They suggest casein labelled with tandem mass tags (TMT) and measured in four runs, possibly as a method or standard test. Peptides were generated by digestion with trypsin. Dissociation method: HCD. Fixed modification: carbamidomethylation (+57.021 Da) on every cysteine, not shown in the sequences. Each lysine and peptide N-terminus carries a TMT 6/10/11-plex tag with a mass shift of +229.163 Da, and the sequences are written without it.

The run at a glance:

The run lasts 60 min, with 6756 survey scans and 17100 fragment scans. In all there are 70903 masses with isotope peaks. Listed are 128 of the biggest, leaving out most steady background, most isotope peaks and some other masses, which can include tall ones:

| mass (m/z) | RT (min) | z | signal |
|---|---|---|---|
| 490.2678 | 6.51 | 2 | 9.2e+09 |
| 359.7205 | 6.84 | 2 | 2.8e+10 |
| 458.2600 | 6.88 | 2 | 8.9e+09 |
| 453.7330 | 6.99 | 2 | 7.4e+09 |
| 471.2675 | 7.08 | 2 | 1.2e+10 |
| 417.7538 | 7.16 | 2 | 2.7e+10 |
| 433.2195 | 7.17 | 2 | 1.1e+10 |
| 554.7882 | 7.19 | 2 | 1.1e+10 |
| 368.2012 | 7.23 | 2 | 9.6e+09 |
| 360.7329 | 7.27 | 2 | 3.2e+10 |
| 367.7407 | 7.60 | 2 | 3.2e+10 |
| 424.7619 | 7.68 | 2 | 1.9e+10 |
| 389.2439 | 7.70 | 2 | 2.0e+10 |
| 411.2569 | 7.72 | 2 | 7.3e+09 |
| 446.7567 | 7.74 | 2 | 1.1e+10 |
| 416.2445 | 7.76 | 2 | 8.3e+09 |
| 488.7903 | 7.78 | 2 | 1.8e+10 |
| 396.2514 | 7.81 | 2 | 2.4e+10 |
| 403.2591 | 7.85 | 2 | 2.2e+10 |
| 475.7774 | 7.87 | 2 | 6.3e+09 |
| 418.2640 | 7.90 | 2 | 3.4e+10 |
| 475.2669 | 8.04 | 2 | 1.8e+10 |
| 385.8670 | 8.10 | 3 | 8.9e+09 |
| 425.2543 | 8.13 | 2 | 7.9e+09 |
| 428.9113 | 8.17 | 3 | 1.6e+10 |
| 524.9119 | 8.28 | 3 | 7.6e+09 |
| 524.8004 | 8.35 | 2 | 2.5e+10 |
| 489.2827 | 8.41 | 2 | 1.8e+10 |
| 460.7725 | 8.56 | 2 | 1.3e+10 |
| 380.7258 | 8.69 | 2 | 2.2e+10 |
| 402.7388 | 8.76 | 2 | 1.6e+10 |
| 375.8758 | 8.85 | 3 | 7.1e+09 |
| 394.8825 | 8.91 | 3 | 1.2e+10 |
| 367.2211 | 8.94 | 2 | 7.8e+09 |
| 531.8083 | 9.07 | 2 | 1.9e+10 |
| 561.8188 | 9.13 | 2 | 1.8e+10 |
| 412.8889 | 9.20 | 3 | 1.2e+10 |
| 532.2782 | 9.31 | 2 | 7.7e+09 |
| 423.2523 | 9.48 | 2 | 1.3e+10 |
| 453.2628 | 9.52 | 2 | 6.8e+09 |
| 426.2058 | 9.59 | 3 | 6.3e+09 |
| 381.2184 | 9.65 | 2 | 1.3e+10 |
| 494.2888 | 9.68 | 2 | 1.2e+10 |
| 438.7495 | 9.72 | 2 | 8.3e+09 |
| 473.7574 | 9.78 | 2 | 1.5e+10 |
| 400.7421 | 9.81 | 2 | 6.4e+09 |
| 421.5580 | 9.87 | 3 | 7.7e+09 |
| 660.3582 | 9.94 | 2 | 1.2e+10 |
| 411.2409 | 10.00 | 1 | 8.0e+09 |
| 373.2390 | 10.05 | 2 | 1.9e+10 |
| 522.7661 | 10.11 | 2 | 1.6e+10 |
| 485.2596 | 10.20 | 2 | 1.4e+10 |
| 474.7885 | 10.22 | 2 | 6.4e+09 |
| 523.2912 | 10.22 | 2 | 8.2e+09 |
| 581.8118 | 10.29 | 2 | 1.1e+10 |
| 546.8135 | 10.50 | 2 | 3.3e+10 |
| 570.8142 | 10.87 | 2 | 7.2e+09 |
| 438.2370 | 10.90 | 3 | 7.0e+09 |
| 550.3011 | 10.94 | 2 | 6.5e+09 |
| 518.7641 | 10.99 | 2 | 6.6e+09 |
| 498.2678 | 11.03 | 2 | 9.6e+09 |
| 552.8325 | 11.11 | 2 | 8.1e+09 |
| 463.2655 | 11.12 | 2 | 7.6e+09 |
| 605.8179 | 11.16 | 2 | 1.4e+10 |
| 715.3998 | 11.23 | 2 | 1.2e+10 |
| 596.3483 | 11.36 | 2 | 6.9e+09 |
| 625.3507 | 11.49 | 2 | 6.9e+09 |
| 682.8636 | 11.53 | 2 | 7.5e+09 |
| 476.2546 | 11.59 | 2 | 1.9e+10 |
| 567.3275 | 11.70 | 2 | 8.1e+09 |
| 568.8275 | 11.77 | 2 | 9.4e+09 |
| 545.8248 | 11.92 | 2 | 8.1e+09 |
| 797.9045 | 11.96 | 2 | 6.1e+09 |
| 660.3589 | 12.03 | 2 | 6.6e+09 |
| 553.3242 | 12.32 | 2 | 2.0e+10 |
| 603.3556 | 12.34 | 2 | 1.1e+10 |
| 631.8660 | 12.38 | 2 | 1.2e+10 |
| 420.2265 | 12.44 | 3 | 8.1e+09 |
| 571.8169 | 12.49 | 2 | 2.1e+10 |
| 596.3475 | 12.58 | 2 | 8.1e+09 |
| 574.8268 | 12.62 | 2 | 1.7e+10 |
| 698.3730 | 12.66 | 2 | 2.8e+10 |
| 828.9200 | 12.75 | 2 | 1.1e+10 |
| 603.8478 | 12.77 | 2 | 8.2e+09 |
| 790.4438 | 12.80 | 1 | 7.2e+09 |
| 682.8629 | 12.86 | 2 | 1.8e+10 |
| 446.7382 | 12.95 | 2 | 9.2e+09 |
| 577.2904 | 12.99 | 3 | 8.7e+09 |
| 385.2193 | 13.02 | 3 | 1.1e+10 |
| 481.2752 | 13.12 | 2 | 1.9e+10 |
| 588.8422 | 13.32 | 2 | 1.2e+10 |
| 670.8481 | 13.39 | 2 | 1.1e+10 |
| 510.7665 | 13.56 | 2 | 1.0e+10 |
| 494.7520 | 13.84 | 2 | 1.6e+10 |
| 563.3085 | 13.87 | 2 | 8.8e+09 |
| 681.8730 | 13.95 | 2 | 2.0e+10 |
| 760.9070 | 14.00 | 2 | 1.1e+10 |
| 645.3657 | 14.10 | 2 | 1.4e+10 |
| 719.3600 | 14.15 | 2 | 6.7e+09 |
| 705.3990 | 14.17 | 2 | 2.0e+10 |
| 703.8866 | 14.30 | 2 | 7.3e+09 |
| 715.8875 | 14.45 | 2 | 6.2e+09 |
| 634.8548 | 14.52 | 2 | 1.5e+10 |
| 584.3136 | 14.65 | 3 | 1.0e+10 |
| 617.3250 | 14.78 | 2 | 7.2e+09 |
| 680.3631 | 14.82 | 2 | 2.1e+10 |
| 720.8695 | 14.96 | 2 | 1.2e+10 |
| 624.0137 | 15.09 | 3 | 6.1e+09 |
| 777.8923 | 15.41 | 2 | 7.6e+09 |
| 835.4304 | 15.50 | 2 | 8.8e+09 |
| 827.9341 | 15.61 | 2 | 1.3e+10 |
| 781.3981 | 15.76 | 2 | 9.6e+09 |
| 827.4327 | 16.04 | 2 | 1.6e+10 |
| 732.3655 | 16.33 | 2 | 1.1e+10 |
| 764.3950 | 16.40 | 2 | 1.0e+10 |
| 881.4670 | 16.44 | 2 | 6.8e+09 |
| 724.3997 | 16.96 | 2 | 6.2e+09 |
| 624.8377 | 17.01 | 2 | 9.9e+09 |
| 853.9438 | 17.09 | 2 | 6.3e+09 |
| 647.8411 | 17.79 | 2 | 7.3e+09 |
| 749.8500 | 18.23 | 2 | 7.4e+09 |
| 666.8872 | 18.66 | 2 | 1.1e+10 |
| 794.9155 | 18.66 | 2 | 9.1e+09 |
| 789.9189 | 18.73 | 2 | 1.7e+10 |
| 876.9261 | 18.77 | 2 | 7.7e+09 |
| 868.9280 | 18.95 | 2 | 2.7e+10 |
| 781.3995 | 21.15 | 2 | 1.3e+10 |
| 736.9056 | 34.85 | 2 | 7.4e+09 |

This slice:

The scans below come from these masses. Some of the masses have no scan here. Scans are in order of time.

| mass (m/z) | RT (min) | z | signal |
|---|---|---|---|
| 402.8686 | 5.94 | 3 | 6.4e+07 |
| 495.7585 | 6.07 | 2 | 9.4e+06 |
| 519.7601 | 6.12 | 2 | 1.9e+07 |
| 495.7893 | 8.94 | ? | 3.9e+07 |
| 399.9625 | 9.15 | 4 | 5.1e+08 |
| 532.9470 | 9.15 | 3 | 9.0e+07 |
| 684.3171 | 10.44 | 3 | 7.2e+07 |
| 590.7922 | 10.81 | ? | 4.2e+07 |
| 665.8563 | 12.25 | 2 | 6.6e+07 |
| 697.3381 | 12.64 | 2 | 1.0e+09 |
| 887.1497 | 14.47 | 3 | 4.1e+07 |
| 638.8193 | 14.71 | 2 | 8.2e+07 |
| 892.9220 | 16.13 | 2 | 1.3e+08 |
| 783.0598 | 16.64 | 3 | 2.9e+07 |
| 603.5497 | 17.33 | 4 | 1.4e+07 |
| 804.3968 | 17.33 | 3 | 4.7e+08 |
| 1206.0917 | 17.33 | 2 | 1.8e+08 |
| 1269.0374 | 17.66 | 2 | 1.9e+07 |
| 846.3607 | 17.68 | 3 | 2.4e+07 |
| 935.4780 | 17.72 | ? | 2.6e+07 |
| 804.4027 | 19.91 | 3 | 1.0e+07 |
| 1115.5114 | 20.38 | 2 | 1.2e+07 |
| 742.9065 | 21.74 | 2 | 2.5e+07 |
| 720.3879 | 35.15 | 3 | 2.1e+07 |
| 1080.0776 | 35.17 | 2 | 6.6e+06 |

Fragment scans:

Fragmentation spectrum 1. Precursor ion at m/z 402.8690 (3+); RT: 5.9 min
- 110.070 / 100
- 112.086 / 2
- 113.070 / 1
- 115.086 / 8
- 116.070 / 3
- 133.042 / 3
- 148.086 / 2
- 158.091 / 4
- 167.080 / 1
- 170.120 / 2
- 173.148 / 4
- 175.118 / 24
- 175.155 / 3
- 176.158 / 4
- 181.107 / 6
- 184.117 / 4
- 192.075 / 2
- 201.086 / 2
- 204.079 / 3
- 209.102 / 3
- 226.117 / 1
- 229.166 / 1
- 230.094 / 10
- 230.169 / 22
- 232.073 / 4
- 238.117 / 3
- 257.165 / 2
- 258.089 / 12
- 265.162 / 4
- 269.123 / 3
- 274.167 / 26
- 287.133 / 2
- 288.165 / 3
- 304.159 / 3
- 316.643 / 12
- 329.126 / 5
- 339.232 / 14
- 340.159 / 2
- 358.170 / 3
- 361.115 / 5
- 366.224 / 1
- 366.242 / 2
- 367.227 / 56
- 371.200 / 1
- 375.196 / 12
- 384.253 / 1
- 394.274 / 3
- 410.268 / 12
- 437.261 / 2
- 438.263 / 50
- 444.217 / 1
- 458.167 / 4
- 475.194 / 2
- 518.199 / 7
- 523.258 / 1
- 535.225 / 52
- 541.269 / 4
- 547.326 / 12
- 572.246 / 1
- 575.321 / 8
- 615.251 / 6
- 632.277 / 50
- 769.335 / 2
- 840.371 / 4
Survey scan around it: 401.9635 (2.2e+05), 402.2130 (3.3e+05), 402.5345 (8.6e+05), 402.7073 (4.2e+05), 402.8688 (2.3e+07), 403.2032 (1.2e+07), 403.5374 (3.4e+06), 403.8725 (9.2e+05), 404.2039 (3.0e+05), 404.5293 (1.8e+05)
Rank 1: HAHPCAER
Posterior probability: 0.99
Peak labels: 175.12 y(1), 304.16 y(2), 375.20 y(3), 535.23 y(4), 632.28 y(5), 316.64 y(5)++, 769.34 y(6), 840.37 y(7), 367.23 b(1), 184.12 b(1)++, 438.26 b(2), 575.32 b(3), 288.17 b(3)++, 158.09 y(1)-NH3, 287.13 y(2)-NH3, 358.17 y(3)-NH3, 518.20 y(4)-NH3, 615.25 y(5)-NH3, 339.23 a(1), 410.27 a(2), 547.33 a(3), 181.11 int AH-CO, 201.09 int AE, 204.08 int CA-CO, 209.10 int AH, 230.09 int PC-CO, 232.07 int CA, 258.09 int PC, 329.13 int PCA, 361.12 int CAE, 458.17 int PCAE, 110.07 imm. H, 112.09 imm. R-NH3, 133.04 imm. C(cam), 230.17 cleaved tag

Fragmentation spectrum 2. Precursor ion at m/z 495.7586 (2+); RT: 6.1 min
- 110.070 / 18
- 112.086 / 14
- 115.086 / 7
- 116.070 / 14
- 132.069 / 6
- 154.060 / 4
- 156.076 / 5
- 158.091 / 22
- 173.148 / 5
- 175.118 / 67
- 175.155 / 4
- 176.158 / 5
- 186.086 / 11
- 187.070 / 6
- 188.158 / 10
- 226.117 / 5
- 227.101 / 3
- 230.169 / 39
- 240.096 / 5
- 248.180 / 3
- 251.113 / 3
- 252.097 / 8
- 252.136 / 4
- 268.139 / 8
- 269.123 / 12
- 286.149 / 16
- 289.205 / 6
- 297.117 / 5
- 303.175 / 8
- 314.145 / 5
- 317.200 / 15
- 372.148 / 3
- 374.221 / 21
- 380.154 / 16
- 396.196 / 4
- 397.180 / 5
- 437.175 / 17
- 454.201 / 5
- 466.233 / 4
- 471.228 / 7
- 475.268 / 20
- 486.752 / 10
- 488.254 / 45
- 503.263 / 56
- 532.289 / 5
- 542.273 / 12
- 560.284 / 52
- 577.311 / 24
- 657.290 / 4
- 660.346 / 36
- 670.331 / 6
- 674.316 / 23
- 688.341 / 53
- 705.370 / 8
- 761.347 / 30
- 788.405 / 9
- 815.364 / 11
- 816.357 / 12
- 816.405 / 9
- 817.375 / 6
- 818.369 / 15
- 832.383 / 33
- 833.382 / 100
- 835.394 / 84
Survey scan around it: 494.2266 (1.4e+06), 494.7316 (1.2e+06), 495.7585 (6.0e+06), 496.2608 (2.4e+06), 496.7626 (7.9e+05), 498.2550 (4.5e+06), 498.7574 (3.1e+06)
Rank 1: SGEGQQR
Posterior probability: 0.99
Peak labels: 175.12 y(1), 303.18 y(2), 488.25 y(4), 674.32 y(6), 317.20 b(1), 374.22 b(2), 503.26 b(3), 560.28 b(4), 688.34 b(5), 816.41 b(6), 158.09 y(1)-NH3, 286.15 y(2)-NH3, 471.23 y(4)-NH3, 657.29 y(6)-NH3, 542.27 b(4)-H2O, 670.33 b(5)-H2O, 289.21 a(1), 475.27 a(3), 532.29 a(4), 660.35 a(5), 788.41 a(6), 486.75 precursor-H2O++, 186.09 int GQ, 187.07 int GE, 314.15 int GQQ, 372.15 int GEGQ, 112.09 imm. R-NH3, 230.17 cleaved tag

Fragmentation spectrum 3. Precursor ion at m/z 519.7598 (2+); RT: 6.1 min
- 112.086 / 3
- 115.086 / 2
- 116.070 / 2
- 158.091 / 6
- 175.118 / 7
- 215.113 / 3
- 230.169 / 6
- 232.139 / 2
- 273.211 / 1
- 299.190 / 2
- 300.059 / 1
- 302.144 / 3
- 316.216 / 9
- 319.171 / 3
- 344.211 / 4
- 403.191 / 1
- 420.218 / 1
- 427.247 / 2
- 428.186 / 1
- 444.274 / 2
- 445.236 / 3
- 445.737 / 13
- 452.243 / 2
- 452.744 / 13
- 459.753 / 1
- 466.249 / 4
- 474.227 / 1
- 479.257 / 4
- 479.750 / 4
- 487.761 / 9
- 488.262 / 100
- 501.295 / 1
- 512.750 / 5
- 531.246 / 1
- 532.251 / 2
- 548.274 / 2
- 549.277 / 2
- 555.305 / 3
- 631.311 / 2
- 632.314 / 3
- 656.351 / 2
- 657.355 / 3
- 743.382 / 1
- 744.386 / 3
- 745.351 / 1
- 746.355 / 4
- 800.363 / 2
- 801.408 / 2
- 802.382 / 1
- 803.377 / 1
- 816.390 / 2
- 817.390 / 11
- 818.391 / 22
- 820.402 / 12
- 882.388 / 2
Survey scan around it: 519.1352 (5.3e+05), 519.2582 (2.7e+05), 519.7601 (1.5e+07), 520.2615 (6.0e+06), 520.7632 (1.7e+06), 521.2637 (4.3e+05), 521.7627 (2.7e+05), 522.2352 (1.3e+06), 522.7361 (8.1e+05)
Rank 1: NM(+15.99)QTSGR
Posterior probability: 0.90
Peak labels: 175.12 y(1), 232.14 y(2), 319.17 y(3), 420.22 y(4), 548.27 y(5), 344.21 b(1), 158.09 y(1)-NH3, 215.11 y(2)-NH3, 302.14 y(3)-NH3, 403.19 y(4)-NH3, 531.25 y(5)-NH3, 631.31 y(6)-CH4SO, 427.25 b(2)-CH4SO, 555.31 b(3)-CH4SO, 656.35 b(4)-CH4SO, 743.38 b(5)-CH4SO, 316.22 a(1), 487.76 precursor-CH4SO++, 112.09 imm. R-NH3, 230.17 cleaved tag

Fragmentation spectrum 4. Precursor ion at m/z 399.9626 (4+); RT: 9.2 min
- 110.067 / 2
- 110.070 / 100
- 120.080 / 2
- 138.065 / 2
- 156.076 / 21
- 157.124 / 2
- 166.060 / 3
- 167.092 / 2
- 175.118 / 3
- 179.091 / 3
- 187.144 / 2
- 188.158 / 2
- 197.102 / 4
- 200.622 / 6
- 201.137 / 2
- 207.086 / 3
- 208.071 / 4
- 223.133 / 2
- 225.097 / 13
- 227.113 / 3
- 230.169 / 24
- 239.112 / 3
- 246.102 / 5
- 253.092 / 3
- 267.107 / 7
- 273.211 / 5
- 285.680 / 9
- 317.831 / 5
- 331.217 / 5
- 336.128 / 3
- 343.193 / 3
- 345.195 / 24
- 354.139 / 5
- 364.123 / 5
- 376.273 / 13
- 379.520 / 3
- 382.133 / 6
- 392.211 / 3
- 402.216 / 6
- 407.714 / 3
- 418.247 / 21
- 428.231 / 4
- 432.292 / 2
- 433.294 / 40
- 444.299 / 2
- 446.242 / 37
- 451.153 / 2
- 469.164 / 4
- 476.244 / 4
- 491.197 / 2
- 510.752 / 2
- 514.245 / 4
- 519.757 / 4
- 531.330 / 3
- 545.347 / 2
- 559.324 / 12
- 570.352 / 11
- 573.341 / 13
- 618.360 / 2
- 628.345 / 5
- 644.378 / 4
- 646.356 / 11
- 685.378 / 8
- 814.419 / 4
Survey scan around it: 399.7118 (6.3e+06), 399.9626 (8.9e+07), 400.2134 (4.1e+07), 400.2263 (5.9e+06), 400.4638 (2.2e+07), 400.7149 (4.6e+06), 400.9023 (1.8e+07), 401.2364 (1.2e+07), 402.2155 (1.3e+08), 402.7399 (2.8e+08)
Rank 1: DTLSHEDHGK
Posterior probability: 0.99
Peak labels: 376.27 y(1), 433.29 y(2), 570.35 y(3), 285.68 y(3)++, 685.38 y(4), 343.19 y(4)++, 814.42 y(5), 407.71 y(5)++, 476.24 y(6)++, 317.83 y(6)+++, 519.76 y(7)++, 345.20 b(1), 446.24 b(2), 559.32 b(3), 646.36 b(4), 392.21 b(5)++, 514.25 b(7)++, 510.75 y(7)-H2O++, 428.23 b(2)-H2O, 628.35 b(4)-H2O, 418.25 a(2), 531.33 a(3), 618.36 a(4), 197.10 int SH-CO, 207.09 int SH-H2O, 225.10 int SH, 239.11 int HE-CO, 253.09 int DH, 267.11 int HE, 336.13 int SHE-H2O, 354.14 int SHE, 364.12 int HED-H2O, 382.13 int HED, 469.16 int SHED, 110.07 imm. H, 230.17 cleaved tag

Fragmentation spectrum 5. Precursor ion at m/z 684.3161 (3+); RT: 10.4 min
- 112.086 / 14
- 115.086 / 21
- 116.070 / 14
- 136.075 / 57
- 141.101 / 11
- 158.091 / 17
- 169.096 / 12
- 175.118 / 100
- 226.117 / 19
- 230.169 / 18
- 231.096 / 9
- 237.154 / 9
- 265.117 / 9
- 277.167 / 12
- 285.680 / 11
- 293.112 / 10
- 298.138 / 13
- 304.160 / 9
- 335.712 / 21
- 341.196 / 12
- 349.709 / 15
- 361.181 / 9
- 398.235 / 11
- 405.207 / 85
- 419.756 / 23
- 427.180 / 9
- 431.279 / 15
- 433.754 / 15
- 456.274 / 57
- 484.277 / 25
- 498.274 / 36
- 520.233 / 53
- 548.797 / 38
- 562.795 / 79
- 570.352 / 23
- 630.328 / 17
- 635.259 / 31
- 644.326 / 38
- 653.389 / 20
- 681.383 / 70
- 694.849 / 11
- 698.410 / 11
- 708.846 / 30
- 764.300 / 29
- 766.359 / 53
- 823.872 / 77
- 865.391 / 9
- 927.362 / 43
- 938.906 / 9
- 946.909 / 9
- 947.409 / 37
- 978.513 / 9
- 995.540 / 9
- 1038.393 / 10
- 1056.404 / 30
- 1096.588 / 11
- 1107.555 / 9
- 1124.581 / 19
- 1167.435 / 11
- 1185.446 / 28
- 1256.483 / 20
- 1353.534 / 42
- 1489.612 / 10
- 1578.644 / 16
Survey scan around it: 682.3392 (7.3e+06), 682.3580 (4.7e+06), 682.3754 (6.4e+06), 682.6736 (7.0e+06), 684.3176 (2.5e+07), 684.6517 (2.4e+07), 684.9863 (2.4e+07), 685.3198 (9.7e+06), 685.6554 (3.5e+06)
Rank 1: SRPQPAEEYEDDTER
Posterior probability: 0.99
Peak labels: 175.12 y(1), 304.16 y(2), 405.21 y(3), 520.23 y(4), 635.26 y(5), 764.30 y(6), 927.36 y(7), 1056.40 y(8), 1185.45 y(9), 1256.48 y(10), 1353.53 y(11), 1578.64 y(13), 237.15 b(2)++, 570.35 b(3), 285.68 b(3)++, 698.41 b(4), 349.71 b(4)++, 398.24 b(5)++, 433.75 b(6)++, 995.54 b(7), 498.27 b(7)++, 1124.58 b(8), 562.80 b(8)++, 644.33 b(9)++, 708.85 b(10)++, 766.36 b(11)++, 823.87 b(12)++, 158.09 y(1)-NH3, 1038.39 y(8)-H2O, 1167.44 y(9)-H2O, 456.27 b(2)-NH3, 277.17 b(3)-NH3++, 681.38 b(4)-NH3, 341.20 b(4)-NH3++, 978.51 b(7)-NH3, 1107.56 b(8)-NH3, 865.39 b(13)-H2O++, 1096.59 a(8), 141.10 int PA-CO, 169.10 int PA, 226.12 int PQ, 231.10 int TE, 265.12 int EY-CO, 293.11 int EY, 298.14 int PAE, 427.18 int PAEE, 112.09 imm. R-NH3, 136.08 imm. Y, 230.17 cleaved tag

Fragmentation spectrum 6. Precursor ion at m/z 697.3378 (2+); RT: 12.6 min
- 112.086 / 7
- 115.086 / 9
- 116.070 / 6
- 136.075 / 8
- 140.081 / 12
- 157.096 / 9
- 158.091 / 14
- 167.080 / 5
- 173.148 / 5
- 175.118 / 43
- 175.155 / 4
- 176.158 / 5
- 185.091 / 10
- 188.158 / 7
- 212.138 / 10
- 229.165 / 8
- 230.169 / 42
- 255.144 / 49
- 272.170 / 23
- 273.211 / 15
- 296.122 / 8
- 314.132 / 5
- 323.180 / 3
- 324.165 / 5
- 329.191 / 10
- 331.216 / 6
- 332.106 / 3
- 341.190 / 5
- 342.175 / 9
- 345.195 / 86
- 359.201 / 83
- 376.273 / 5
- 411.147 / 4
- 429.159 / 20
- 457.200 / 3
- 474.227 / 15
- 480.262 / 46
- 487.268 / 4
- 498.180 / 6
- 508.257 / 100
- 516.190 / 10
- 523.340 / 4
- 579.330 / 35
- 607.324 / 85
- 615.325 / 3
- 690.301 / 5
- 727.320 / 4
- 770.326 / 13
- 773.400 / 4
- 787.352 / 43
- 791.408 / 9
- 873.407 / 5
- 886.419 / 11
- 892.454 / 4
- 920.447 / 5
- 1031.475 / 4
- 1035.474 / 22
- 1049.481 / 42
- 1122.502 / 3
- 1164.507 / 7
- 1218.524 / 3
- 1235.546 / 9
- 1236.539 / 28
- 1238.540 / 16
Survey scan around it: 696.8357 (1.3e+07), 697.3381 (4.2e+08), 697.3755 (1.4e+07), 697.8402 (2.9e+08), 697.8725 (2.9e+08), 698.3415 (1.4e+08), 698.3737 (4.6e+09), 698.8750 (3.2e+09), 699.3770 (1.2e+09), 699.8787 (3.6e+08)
Rank 1: DYVPSEDSPR
Posterior probability: 0.99
Peak labels: 175.12 y(1), 272.17 y(2), 359.20 y(3), 474.23 y(4), 690.30 y(6), 787.35 y(7), 886.42 y(8), 1049.48 y(9), 345.20 b(1), 508.26 b(2), 607.32 b(3), 791.41 b(5), 920.45 b(6), 1035.47 b(7), 1122.50 b(8), 158.09 y(1)-NH3, 255.14 y(2)-NH3, 341.19 y(3)-H2O, 342.18 y(3)-NH3, 457.20 y(4)-NH3, 770.33 y(7)-NH3, 1031.48 y(9)-H2O, 773.40 b(5)-H2O, 480.26 a(2), 579.33 a(3), 892.45 a(6), 157.10 int PS-CO, 167.08 int PS-H2O, 185.09 int PS, 296.12 int PSE-H2O, 314.13 int PSE, 332.11 int SED, 429.16 int PSED, 516.19 int PSEDS, 112.09 imm. R-NH3, 136.08 imm. Y, 230.17 cleaved tag

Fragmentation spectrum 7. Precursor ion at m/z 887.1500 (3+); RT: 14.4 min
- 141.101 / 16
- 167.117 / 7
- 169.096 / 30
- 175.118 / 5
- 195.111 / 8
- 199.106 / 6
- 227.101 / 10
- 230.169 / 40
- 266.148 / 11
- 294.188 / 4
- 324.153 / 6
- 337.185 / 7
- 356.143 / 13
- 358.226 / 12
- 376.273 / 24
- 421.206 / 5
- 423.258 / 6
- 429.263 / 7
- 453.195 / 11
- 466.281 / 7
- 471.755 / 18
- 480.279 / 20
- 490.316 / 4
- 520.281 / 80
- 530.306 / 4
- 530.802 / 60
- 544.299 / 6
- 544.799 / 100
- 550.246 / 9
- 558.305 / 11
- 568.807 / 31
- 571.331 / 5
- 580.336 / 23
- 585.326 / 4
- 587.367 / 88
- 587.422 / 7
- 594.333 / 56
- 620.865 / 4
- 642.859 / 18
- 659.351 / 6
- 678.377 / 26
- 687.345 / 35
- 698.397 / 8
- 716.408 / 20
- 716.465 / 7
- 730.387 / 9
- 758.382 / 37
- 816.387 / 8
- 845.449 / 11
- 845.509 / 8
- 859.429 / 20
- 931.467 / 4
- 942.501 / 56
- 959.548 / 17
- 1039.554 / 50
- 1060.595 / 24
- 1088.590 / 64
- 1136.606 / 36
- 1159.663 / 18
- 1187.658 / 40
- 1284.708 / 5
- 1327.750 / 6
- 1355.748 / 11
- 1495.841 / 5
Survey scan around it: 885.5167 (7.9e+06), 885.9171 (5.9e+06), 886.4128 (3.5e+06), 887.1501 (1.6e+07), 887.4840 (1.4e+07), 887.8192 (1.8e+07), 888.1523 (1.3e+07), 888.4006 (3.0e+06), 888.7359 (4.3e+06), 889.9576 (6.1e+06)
Rank 1: KEENEVPAPAPPPEEPNK
Posterior probability: 0.99
Peak labels: 376.27 y(1), 490.32 y(2), 587.37 y(3), 294.19 y(3)++, 716.41 y(4), 845.45 y(5), 942.50 y(6), 471.76 y(6)++, 1039.55 y(7), 520.28 y(7)++, 1136.61 y(8), 568.81 y(8)++, 587.42 b(1), 716.47 b(2), 845.51 b(3), 423.26 b(3)++, 959.55 b(4), 480.28 b(4)++, 1088.59 b(5), 544.80 b(5)++, 1187.66 b(6), 594.33 b(6)++, 1284.71 b(7), 642.86 b(7)++, 1355.75 b(8), 678.38 b(8)++, 698.40 y(4)-H2O, 585.33 b(6)-H2O++, 1060.60 a(5), 1159.66 a(6), 1327.75 a(8), 141.10 int PA-CO, 167.12 int PP-CO, 169.10 int PA, 195.11 int PP, 199.11 int PE-CO, 227.10 int PE, 266.15 int PAP, 324.15 int PPE, 337.19 int PAPA, 356.14 int PEE, 421.21 int PPPE, 453.20 int PPEE, 550.25 int PPPEE, 230.17 cleaved tag

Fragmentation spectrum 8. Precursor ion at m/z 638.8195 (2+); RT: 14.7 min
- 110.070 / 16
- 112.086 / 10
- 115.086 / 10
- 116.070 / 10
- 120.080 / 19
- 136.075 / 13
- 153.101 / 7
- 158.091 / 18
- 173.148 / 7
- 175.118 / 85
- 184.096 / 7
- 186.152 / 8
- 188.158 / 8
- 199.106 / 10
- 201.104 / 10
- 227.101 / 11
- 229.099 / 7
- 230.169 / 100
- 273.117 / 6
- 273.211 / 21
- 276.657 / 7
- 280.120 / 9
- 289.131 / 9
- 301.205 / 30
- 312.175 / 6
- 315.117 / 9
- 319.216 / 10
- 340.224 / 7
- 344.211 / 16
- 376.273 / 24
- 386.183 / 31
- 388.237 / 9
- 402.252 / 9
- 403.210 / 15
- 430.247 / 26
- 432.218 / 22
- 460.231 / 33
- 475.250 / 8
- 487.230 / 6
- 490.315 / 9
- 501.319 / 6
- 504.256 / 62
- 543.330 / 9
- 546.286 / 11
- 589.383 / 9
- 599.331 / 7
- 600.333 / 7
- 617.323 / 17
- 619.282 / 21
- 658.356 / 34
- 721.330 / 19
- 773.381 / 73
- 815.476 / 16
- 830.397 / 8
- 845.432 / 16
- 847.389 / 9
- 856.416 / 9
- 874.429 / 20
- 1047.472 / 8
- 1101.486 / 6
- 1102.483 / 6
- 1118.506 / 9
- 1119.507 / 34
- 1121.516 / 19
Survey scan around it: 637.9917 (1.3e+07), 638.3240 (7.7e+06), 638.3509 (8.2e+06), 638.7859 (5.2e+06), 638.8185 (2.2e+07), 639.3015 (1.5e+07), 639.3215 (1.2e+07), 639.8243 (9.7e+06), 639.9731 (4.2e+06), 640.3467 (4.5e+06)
Rank 1: AELDDTPMR
Posterior probability: 0.99
Peak labels: 175.12 y(1), 403.21 y(3), 504.26 y(4), 619.28 y(5), 847.39 y(7), 301.21 b(1), 430.25 b(2), 543.33 b(3), 658.36 b(4), 773.38 b(5), 874.43 b(6), 158.09 y(1)-NH3, 289.13 y(2)-NH3, 386.18 y(3)-NH3, 487.23 y(4)-NH3, 856.42 b(6)-H2O, 273.21 a(1), 402.25 a(2), 199.11 int TP, 201.10 int PM-CO, 229.10 int PM, 112.09 imm. R-NH3, 230.17 cleaved tag

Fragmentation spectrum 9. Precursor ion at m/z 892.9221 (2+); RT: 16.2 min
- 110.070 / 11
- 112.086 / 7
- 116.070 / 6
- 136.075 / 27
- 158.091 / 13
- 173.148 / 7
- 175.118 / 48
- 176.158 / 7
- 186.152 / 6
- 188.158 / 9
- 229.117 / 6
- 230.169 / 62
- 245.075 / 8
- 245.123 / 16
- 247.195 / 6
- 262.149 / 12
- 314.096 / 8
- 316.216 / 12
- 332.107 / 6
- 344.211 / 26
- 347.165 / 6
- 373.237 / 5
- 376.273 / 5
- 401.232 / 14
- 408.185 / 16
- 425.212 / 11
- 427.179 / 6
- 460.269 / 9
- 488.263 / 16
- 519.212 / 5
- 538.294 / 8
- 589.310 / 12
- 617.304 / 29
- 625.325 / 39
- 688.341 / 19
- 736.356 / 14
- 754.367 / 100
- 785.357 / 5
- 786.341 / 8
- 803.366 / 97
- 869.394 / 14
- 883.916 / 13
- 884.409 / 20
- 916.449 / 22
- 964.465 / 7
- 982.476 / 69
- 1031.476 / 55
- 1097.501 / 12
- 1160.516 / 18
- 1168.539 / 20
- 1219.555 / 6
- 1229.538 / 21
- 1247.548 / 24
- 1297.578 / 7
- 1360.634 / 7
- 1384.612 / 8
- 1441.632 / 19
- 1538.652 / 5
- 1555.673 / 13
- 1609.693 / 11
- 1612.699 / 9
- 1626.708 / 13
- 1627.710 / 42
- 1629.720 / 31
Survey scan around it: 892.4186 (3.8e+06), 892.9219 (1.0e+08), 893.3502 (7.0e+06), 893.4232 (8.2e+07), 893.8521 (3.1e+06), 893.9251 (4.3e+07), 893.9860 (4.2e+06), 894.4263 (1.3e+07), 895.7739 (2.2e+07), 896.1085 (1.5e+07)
Rank 1: NGSEADIDESLYSR
Posterior probability: 0.99
Peak labels: 175.12 y(1), 262.15 y(2), 425.21 y(3), 538.29 y(4), 625.33 y(5), 754.37 y(6), 869.39 y(7), 982.48 y(8), 1097.50 y(9), 1168.54 y(10), 1297.58 y(11), 1384.61 y(12), 1441.63 y(13), 344.21 b(1), 401.23 b(2), 488.26 b(3), 617.30 b(4), 688.34 b(5), 803.37 b(6), 916.45 b(7), 1031.48 b(8), 1160.52 b(9), 1247.55 b(10), 1360.63 b(11), 158.09 y(1)-NH3, 245.12 y(2)-NH3, 408.19 y(3)-NH3, 736.36 y(6)-H2O, 964.47 y(8)-H2O, 785.36 b(6)-H2O, 786.34 b(6)-NH3, 1229.54 b(10)-H2O, 316.22 a(1), 373.24 a(2), 460.27 a(3), 589.31 a(4), 1219.56 a(10), 883.92 precursor-H2O++, 884.41 precursor-NH3++, 229.12 int DI, 245.08 int DE, 314.10 int DES-H2O, 332.11 int DES, 112.09 imm. R-NH3, 136.08 imm. Y, 230.17 cleaved tag

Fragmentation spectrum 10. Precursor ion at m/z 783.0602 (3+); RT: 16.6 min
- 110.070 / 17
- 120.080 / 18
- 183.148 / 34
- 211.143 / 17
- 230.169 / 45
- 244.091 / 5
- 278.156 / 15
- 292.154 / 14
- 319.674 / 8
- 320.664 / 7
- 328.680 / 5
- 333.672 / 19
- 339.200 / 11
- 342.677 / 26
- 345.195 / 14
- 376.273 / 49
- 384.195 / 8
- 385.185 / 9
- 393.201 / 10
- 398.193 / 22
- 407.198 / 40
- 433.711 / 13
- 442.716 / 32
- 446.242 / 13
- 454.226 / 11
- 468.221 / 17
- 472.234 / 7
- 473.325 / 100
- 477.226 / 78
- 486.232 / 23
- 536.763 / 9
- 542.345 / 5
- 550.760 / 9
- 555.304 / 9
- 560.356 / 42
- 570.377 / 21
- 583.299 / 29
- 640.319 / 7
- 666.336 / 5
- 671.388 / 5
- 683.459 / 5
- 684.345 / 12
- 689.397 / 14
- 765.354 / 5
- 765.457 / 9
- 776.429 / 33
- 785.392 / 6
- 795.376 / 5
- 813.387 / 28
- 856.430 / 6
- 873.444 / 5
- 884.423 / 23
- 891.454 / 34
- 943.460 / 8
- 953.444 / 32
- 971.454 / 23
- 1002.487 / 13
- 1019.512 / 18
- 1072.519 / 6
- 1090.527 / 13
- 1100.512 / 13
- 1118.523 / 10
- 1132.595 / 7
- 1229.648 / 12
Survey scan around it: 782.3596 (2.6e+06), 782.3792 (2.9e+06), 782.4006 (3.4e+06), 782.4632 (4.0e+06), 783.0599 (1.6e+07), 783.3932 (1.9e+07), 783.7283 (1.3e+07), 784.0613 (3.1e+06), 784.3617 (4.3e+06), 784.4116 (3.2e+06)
Rank 1: DTHTEASFPLQDSESPK
Posterior probability: 0.99
Peak labels: 376.27 y(1), 473.33 y(2), 560.36 y(3), 689.40 y(4), 776.43 y(5), 891.45 y(6), 1019.51 y(7), 1132.60 y(8), 1229.65 y(9), 345.20 b(1), 446.24 b(2), 583.30 b(3), 292.15 b(3)++, 684.35 b(4), 342.68 b(4)++, 813.39 b(5), 407.20 b(5)++, 884.42 b(6), 442.72 b(6)++, 971.45 b(7), 486.23 b(7)++, 1118.52 b(8), 542.35 y(3)-H2O, 671.39 y(4)-H2O, 873.44 y(6)-H2O, 1002.49 y(7)-NH3, 666.34 b(4)-H2O, 333.67 b(4)-H2O++, 795.38 b(5)-H2O, 398.19 b(5)-H2O++, 433.71 b(6)-H2O++, 953.44 b(7)-H2O, 477.23 b(7)-H2O++, 1100.51 b(8)-H2O, 550.76 b(8)-H2O++, 555.30 a(3), 785.39 a(5), 856.43 a(6), 943.46 a(7), 1090.53 a(8), 183.15 int PL-CO, 211.14 int PL, 244.09 int QD, 339.20 int PLQ, 454.23 int PLQD, 110.07 imm. H, 120.08 imm. F, 230.17 cleaved tag

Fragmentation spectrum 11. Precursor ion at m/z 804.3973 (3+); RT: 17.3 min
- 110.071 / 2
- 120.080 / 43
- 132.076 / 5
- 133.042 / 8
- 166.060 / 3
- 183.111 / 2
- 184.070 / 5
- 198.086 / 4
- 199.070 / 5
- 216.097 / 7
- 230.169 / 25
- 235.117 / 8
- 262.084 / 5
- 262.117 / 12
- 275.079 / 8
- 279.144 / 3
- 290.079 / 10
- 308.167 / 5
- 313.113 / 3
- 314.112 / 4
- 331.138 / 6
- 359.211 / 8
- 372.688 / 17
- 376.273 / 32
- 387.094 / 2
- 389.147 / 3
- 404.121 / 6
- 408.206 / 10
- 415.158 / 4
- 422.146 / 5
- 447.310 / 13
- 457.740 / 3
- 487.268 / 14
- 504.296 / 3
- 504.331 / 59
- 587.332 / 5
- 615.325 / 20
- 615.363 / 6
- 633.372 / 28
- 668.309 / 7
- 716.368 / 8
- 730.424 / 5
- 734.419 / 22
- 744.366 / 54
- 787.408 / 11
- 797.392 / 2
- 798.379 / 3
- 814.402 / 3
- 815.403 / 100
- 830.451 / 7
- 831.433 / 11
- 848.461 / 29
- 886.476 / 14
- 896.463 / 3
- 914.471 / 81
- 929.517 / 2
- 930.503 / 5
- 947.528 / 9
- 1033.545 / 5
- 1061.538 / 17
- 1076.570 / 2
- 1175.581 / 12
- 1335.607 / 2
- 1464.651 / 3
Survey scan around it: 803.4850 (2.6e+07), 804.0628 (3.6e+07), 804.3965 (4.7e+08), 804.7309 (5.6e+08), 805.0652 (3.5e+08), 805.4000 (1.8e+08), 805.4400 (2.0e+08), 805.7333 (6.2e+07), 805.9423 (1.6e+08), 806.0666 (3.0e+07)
Rank 1: EQQEAVFNCEVNTEGAK
Posterior probability: 0.99
Peak labels: 376.27 y(1), 447.31 y(2), 504.33 y(3), 633.37 y(4), 734.42 y(5), 848.46 y(6), 947.53 y(7), 1076.57 y(8), 359.21 b(1), 487.27 b(2), 615.33 b(3), 744.37 b(4), 815.40 b(5), 914.47 b(6), 1061.54 b(7), 1175.58 b(8), 1335.61 b(9), 1464.65 b(10), 615.36 y(4)-H2O, 830.45 y(6)-H2O, 831.43 y(6)-NH3, 929.52 y(7)-H2O, 930.50 y(7)-NH3, 797.39 b(5)-H2O, 798.38 b(5)-NH3, 896.46 b(6)-H2O, 587.33 a(3), 716.37 a(4), 787.41 a(5), 886.48 a(6), 1033.55 a(7), 198.09 int NT-H2O, 216.10 int NT, 262.08 int CE-CO, 262.12 int FN, 275.08 int NC, 290.08 int CE, 389.15 int CEV, 404.12 int NCE, 422.15 int FNC, 120.08 imm. F, 133.04 imm. C(cam), 230.17 cleaved tag

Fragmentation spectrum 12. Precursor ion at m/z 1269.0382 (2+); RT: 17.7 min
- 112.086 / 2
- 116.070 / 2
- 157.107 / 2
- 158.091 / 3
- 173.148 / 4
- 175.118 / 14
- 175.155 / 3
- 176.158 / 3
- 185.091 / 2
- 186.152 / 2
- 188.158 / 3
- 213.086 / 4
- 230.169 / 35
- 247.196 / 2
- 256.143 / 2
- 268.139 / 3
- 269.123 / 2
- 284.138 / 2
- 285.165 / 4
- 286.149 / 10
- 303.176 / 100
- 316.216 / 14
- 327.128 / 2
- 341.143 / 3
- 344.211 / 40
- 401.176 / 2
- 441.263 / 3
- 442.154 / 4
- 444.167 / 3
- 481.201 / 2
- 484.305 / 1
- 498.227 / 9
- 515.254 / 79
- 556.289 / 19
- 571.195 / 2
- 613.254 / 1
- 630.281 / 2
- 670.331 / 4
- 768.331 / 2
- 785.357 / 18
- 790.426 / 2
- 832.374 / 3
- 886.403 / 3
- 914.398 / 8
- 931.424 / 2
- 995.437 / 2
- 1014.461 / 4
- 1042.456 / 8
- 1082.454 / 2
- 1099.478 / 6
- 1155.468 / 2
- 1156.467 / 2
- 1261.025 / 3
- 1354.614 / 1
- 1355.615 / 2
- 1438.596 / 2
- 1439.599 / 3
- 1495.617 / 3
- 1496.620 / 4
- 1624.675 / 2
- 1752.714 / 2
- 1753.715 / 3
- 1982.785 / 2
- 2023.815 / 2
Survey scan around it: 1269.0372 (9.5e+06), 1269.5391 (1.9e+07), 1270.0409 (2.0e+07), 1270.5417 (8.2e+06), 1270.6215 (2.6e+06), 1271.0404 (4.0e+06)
Rank 1: NPDNDEQGPWCYTTDPDQR
Posterior probability: 0.99
Peak labels: 175.12 y(1), 303.18 y(2), 515.25 y(4), 630.28 y(5), 832.37 y(7), 995.44 y(8), 1155.47 y(9), 1438.60 y(11), 1495.62 y(12), 1752.71 y(14), 344.21 b(1), 441.26 b(2), 556.29 b(3), 670.33 b(4), 785.36 b(5), 914.40 b(6), 1042.46 b(7), 1099.48 b(8), 157.11 y(1)-H2O, 158.09 y(1)-NH3, 285.17 y(2)-H2O, 286.15 y(2)-NH3, 401.18 y(3)-NH3, 498.23 y(4)-NH3, 613.25 y(5)-NH3, 768.33 b(5)-NH3, 1082.45 b(8)-NH3, 316.22 a(1), 886.40 a(6), 1014.46 a(7), 185.09 int PD-CO, 213.09 int PD, 256.14 int PW-CO, 284.14 int PW, 327.13 int PDN, 341.14 int PDQ, 442.15 int PDND, 444.17 int PWC, 571.20 int PDNDE, 112.09 imm. R-NH3, 230.17 cleaved tag, 1156.47 y(9) 13C, 1439.60 y(11) 13C, 1496.62 y(12) 13C, 1753.72 y(14) 13C

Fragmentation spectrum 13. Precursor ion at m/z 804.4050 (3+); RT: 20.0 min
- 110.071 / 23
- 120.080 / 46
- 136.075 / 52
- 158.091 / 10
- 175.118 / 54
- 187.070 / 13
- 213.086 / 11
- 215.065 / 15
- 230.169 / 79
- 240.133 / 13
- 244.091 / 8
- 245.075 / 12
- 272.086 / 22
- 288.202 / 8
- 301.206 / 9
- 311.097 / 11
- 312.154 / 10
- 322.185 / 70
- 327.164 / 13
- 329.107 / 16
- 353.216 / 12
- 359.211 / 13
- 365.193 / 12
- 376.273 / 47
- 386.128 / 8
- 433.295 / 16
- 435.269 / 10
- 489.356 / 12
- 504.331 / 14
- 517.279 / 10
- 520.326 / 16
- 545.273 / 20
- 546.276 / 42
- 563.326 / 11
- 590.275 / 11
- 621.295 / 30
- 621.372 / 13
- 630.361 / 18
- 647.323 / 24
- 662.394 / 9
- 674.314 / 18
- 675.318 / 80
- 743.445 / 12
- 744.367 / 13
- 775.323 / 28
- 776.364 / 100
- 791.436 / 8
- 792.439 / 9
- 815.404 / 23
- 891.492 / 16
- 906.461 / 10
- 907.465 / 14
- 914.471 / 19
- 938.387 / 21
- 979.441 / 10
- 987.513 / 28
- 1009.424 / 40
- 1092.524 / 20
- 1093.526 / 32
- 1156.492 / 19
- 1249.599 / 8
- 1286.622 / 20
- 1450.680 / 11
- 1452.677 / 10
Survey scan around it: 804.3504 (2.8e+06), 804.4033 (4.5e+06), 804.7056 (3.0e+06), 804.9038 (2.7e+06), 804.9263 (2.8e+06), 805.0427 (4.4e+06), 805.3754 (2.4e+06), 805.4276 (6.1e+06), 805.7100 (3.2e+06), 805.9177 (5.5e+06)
The same precursor as scan 11, but 3 min later. Recurring here: that scan's b(1), b(4), b(5), b(6), y(1) and y(3).
Rank 1: EQQEAVFNCEVNTEGAK
Posterior probability: 0.55
Peak labels: 376.27 y(1), 504.33 y(3), 359.21 b(1), 744.37 b(4), 815.40 b(5), 914.47 b(6), 120.08 imm. F, 230.17 cleaved tag

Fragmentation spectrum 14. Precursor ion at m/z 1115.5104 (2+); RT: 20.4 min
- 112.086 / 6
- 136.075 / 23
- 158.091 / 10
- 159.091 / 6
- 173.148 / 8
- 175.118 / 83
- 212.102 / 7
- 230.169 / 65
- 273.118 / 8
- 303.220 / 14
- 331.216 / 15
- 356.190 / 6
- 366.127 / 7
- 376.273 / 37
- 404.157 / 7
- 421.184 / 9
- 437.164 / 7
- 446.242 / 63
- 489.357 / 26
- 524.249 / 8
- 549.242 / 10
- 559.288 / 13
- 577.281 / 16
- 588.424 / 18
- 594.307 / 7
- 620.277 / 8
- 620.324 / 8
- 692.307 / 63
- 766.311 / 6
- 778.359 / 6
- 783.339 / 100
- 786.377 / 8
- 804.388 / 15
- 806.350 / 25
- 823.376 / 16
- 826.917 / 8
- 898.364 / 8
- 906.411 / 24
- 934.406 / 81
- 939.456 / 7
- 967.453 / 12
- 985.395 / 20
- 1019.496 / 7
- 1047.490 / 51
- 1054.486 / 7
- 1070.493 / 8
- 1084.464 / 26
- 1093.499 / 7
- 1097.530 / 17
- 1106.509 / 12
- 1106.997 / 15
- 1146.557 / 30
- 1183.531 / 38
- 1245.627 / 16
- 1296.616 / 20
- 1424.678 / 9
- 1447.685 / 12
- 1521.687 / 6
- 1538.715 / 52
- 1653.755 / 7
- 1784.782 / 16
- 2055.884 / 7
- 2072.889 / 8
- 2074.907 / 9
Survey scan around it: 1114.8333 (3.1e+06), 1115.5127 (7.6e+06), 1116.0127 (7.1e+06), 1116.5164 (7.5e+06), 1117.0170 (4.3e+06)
Rank 1: TDMDNQIVVSDYAQMDR
Posterior probability: 0.99
Peak labels: 175.12 y(1), 421.18 y(3), 549.24 y(4), 620.28 y(5), 783.34 y(6), 898.36 y(7), 985.40 y(8), 1084.46 y(9), 1183.53 y(10), 1296.62 y(11), 1424.68 y(12), 1538.72 y(13), 1653.76 y(14), 1784.78 y(15), 331.22 b(1), 446.24 b(2), 577.28 b(3), 692.31 b(4), 806.35 b(5), 934.41 b(6), 1047.49 b(7), 1146.56 b(8), 1245.63 b(9), 1447.69 b(11), 158.09 y(1)-NH3, 273.12 y(2)-NH3, 404.16 y(3)-NH3, 766.31 y(6)-NH3, 1521.69 y(13)-NH3, 303.22 a(1), 778.36 a(5), 906.41 a(6), 1019.50 a(7), 1106.51 precursor-H2O++, 1107.00 precursor-NH3++, 356.19 int NQI, 366.13 int SDY, 437.16 int SDYA, 112.09 imm. R-NH3, 136.08 imm. Y, 230.17 cleaved tag

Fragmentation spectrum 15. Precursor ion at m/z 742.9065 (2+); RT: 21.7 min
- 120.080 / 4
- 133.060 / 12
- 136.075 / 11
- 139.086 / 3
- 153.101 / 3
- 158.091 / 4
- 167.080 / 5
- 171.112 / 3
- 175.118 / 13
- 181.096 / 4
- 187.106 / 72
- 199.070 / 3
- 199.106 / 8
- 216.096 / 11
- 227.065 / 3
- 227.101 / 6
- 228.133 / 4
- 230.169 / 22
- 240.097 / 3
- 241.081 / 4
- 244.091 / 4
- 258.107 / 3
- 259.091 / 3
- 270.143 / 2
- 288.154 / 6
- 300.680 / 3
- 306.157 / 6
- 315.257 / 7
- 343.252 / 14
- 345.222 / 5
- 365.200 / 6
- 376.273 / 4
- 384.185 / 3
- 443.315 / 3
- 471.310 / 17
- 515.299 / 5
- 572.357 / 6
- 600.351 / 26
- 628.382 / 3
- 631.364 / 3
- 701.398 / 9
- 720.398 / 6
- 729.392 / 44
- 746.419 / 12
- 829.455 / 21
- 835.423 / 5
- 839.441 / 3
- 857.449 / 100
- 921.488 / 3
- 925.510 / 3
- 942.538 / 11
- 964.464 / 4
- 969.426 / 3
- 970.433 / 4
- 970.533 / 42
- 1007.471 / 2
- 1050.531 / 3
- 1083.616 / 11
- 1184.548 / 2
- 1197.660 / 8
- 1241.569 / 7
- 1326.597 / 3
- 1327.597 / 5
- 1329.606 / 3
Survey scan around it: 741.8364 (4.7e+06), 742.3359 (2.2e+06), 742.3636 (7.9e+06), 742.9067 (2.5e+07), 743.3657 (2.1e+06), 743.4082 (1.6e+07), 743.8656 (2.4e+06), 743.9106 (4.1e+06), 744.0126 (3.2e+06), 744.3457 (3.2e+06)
Rank 1: LQEEQLLNTPA
Posterior probability: 0.99
Peak labels: 187.11 y(2), 288.15 y(3), 343.25 b(1), 471.31 b(2), 600.35 b(3), 729.39 b(4), 857.45 b(5), 970.53 b(6), 1083.62 b(7), 1197.66 b(8), 270.14 y(3)-H2O, 384.19 y(4)-H2O, 839.44 b(5)-H2O, 315.26 a(1), 443.32 a(2), 572.36 a(3), 701.40 a(4), 829.46 a(5), 942.54 a(6), 171.11 int TP-CO, 181.10 int TP-H2O, 199.11 int TP, 216.10 int NT, 228.13 int LN, 240.10 int QE-H2O, 241.08 int EE-H2O, 258.11 int QE, 259.09 int EE, 230.17 cleaved tag

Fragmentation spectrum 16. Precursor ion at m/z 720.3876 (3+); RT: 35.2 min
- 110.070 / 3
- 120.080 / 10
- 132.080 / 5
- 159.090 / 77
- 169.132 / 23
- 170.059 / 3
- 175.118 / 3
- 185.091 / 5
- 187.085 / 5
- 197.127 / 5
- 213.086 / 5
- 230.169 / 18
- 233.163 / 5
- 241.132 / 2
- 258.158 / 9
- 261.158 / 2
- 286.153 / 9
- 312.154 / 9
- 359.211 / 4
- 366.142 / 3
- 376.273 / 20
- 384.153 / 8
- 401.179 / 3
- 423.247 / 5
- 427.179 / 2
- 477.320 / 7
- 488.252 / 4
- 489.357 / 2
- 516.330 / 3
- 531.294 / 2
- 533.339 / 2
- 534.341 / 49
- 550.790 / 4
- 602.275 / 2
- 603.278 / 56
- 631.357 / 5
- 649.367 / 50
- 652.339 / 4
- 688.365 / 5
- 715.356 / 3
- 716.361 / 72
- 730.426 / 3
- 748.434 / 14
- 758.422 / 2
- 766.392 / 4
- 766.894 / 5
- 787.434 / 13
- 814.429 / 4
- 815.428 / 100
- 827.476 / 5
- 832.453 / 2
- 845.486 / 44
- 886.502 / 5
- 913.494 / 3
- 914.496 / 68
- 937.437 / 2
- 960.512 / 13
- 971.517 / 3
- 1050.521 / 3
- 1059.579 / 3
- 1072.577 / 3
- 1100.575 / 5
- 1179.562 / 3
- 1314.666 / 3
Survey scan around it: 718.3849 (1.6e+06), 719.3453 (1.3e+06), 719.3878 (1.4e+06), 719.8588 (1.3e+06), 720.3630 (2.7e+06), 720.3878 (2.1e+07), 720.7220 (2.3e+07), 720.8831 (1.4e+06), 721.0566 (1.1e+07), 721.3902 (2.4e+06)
Rank 1: EEDLVVWVDPVDGTK
Posterior probability: 0.99
Peak labels: 376.27 y(1), 477.32 y(2), 534.34 y(3), 649.37 y(4), 748.43 y(5), 845.49 y(6), 423.25 y(6)++, 960.51 y(7), 1059.58 y(8), 359.21 b(1), 488.25 b(2), 603.28 b(3), 716.36 b(4), 815.43 b(5), 914.50 b(6), 1100.58 b(7), 1314.67 b(9), 516.33 y(3)-H2O, 631.36 y(4)-H2O, 730.43 y(5)-H2O, 827.48 y(6)-H2O, 688.37 a(4), 787.43 a(5), 886.50 a(6), 1072.58 a(7), 169.13 int PV-CO, 185.09 int DP-CO, 197.13 int PV, 213.09 int DP, 258.16 int VW-CO, 286.15 int VW, 312.15 int VDP, 401.18 int WVD, 427.18 int DPVD, 159.09 imm. W, 230.17 cleaved tag

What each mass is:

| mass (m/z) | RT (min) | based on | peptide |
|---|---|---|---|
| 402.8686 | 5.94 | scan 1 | HAHPCAER |
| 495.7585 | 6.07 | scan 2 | SGEGQQR |
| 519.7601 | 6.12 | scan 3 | NM(+15.99)QTSGR |
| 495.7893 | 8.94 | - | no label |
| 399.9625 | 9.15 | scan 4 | DTLSHEDHGK |
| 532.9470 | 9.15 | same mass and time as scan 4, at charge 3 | DTLSHEDHGK |
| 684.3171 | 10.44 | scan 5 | SRPQPAEEYEDDTER |
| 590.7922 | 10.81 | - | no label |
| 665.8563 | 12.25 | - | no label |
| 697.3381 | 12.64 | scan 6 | DYVPSEDSPR |
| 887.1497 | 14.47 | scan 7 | KEENEVPAPAPPPEEPNK |
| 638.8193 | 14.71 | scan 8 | AELDDTPMR |
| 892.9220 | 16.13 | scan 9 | NGSEADIDESLYSR |
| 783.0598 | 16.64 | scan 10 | DTHTEASFPLQDSESPK |
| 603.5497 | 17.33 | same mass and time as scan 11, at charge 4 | EQQEAVFNCEVNTEGAK |
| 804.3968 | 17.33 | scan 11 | EQQEAVFNCEVNTEGAK |
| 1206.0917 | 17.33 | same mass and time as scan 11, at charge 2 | EQQEAVFNCEVNTEGAK |
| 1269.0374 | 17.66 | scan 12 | NPDNDEQGPWCYTTDPDQR |
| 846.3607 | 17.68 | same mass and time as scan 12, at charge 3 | NPDNDEQGPWCYTTDPDQR |
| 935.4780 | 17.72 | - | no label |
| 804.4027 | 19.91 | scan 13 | EQQEAVFNCEVNTEGAK (uncertain) |
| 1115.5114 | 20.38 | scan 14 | TDMDNQIVVSDYAQMDR |
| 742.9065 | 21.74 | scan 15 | LQEEQLLNTPA |
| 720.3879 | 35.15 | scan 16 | EEDLVVWVDPVDGTK |
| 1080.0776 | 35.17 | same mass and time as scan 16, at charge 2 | EEDLVVWVDPVDGTK |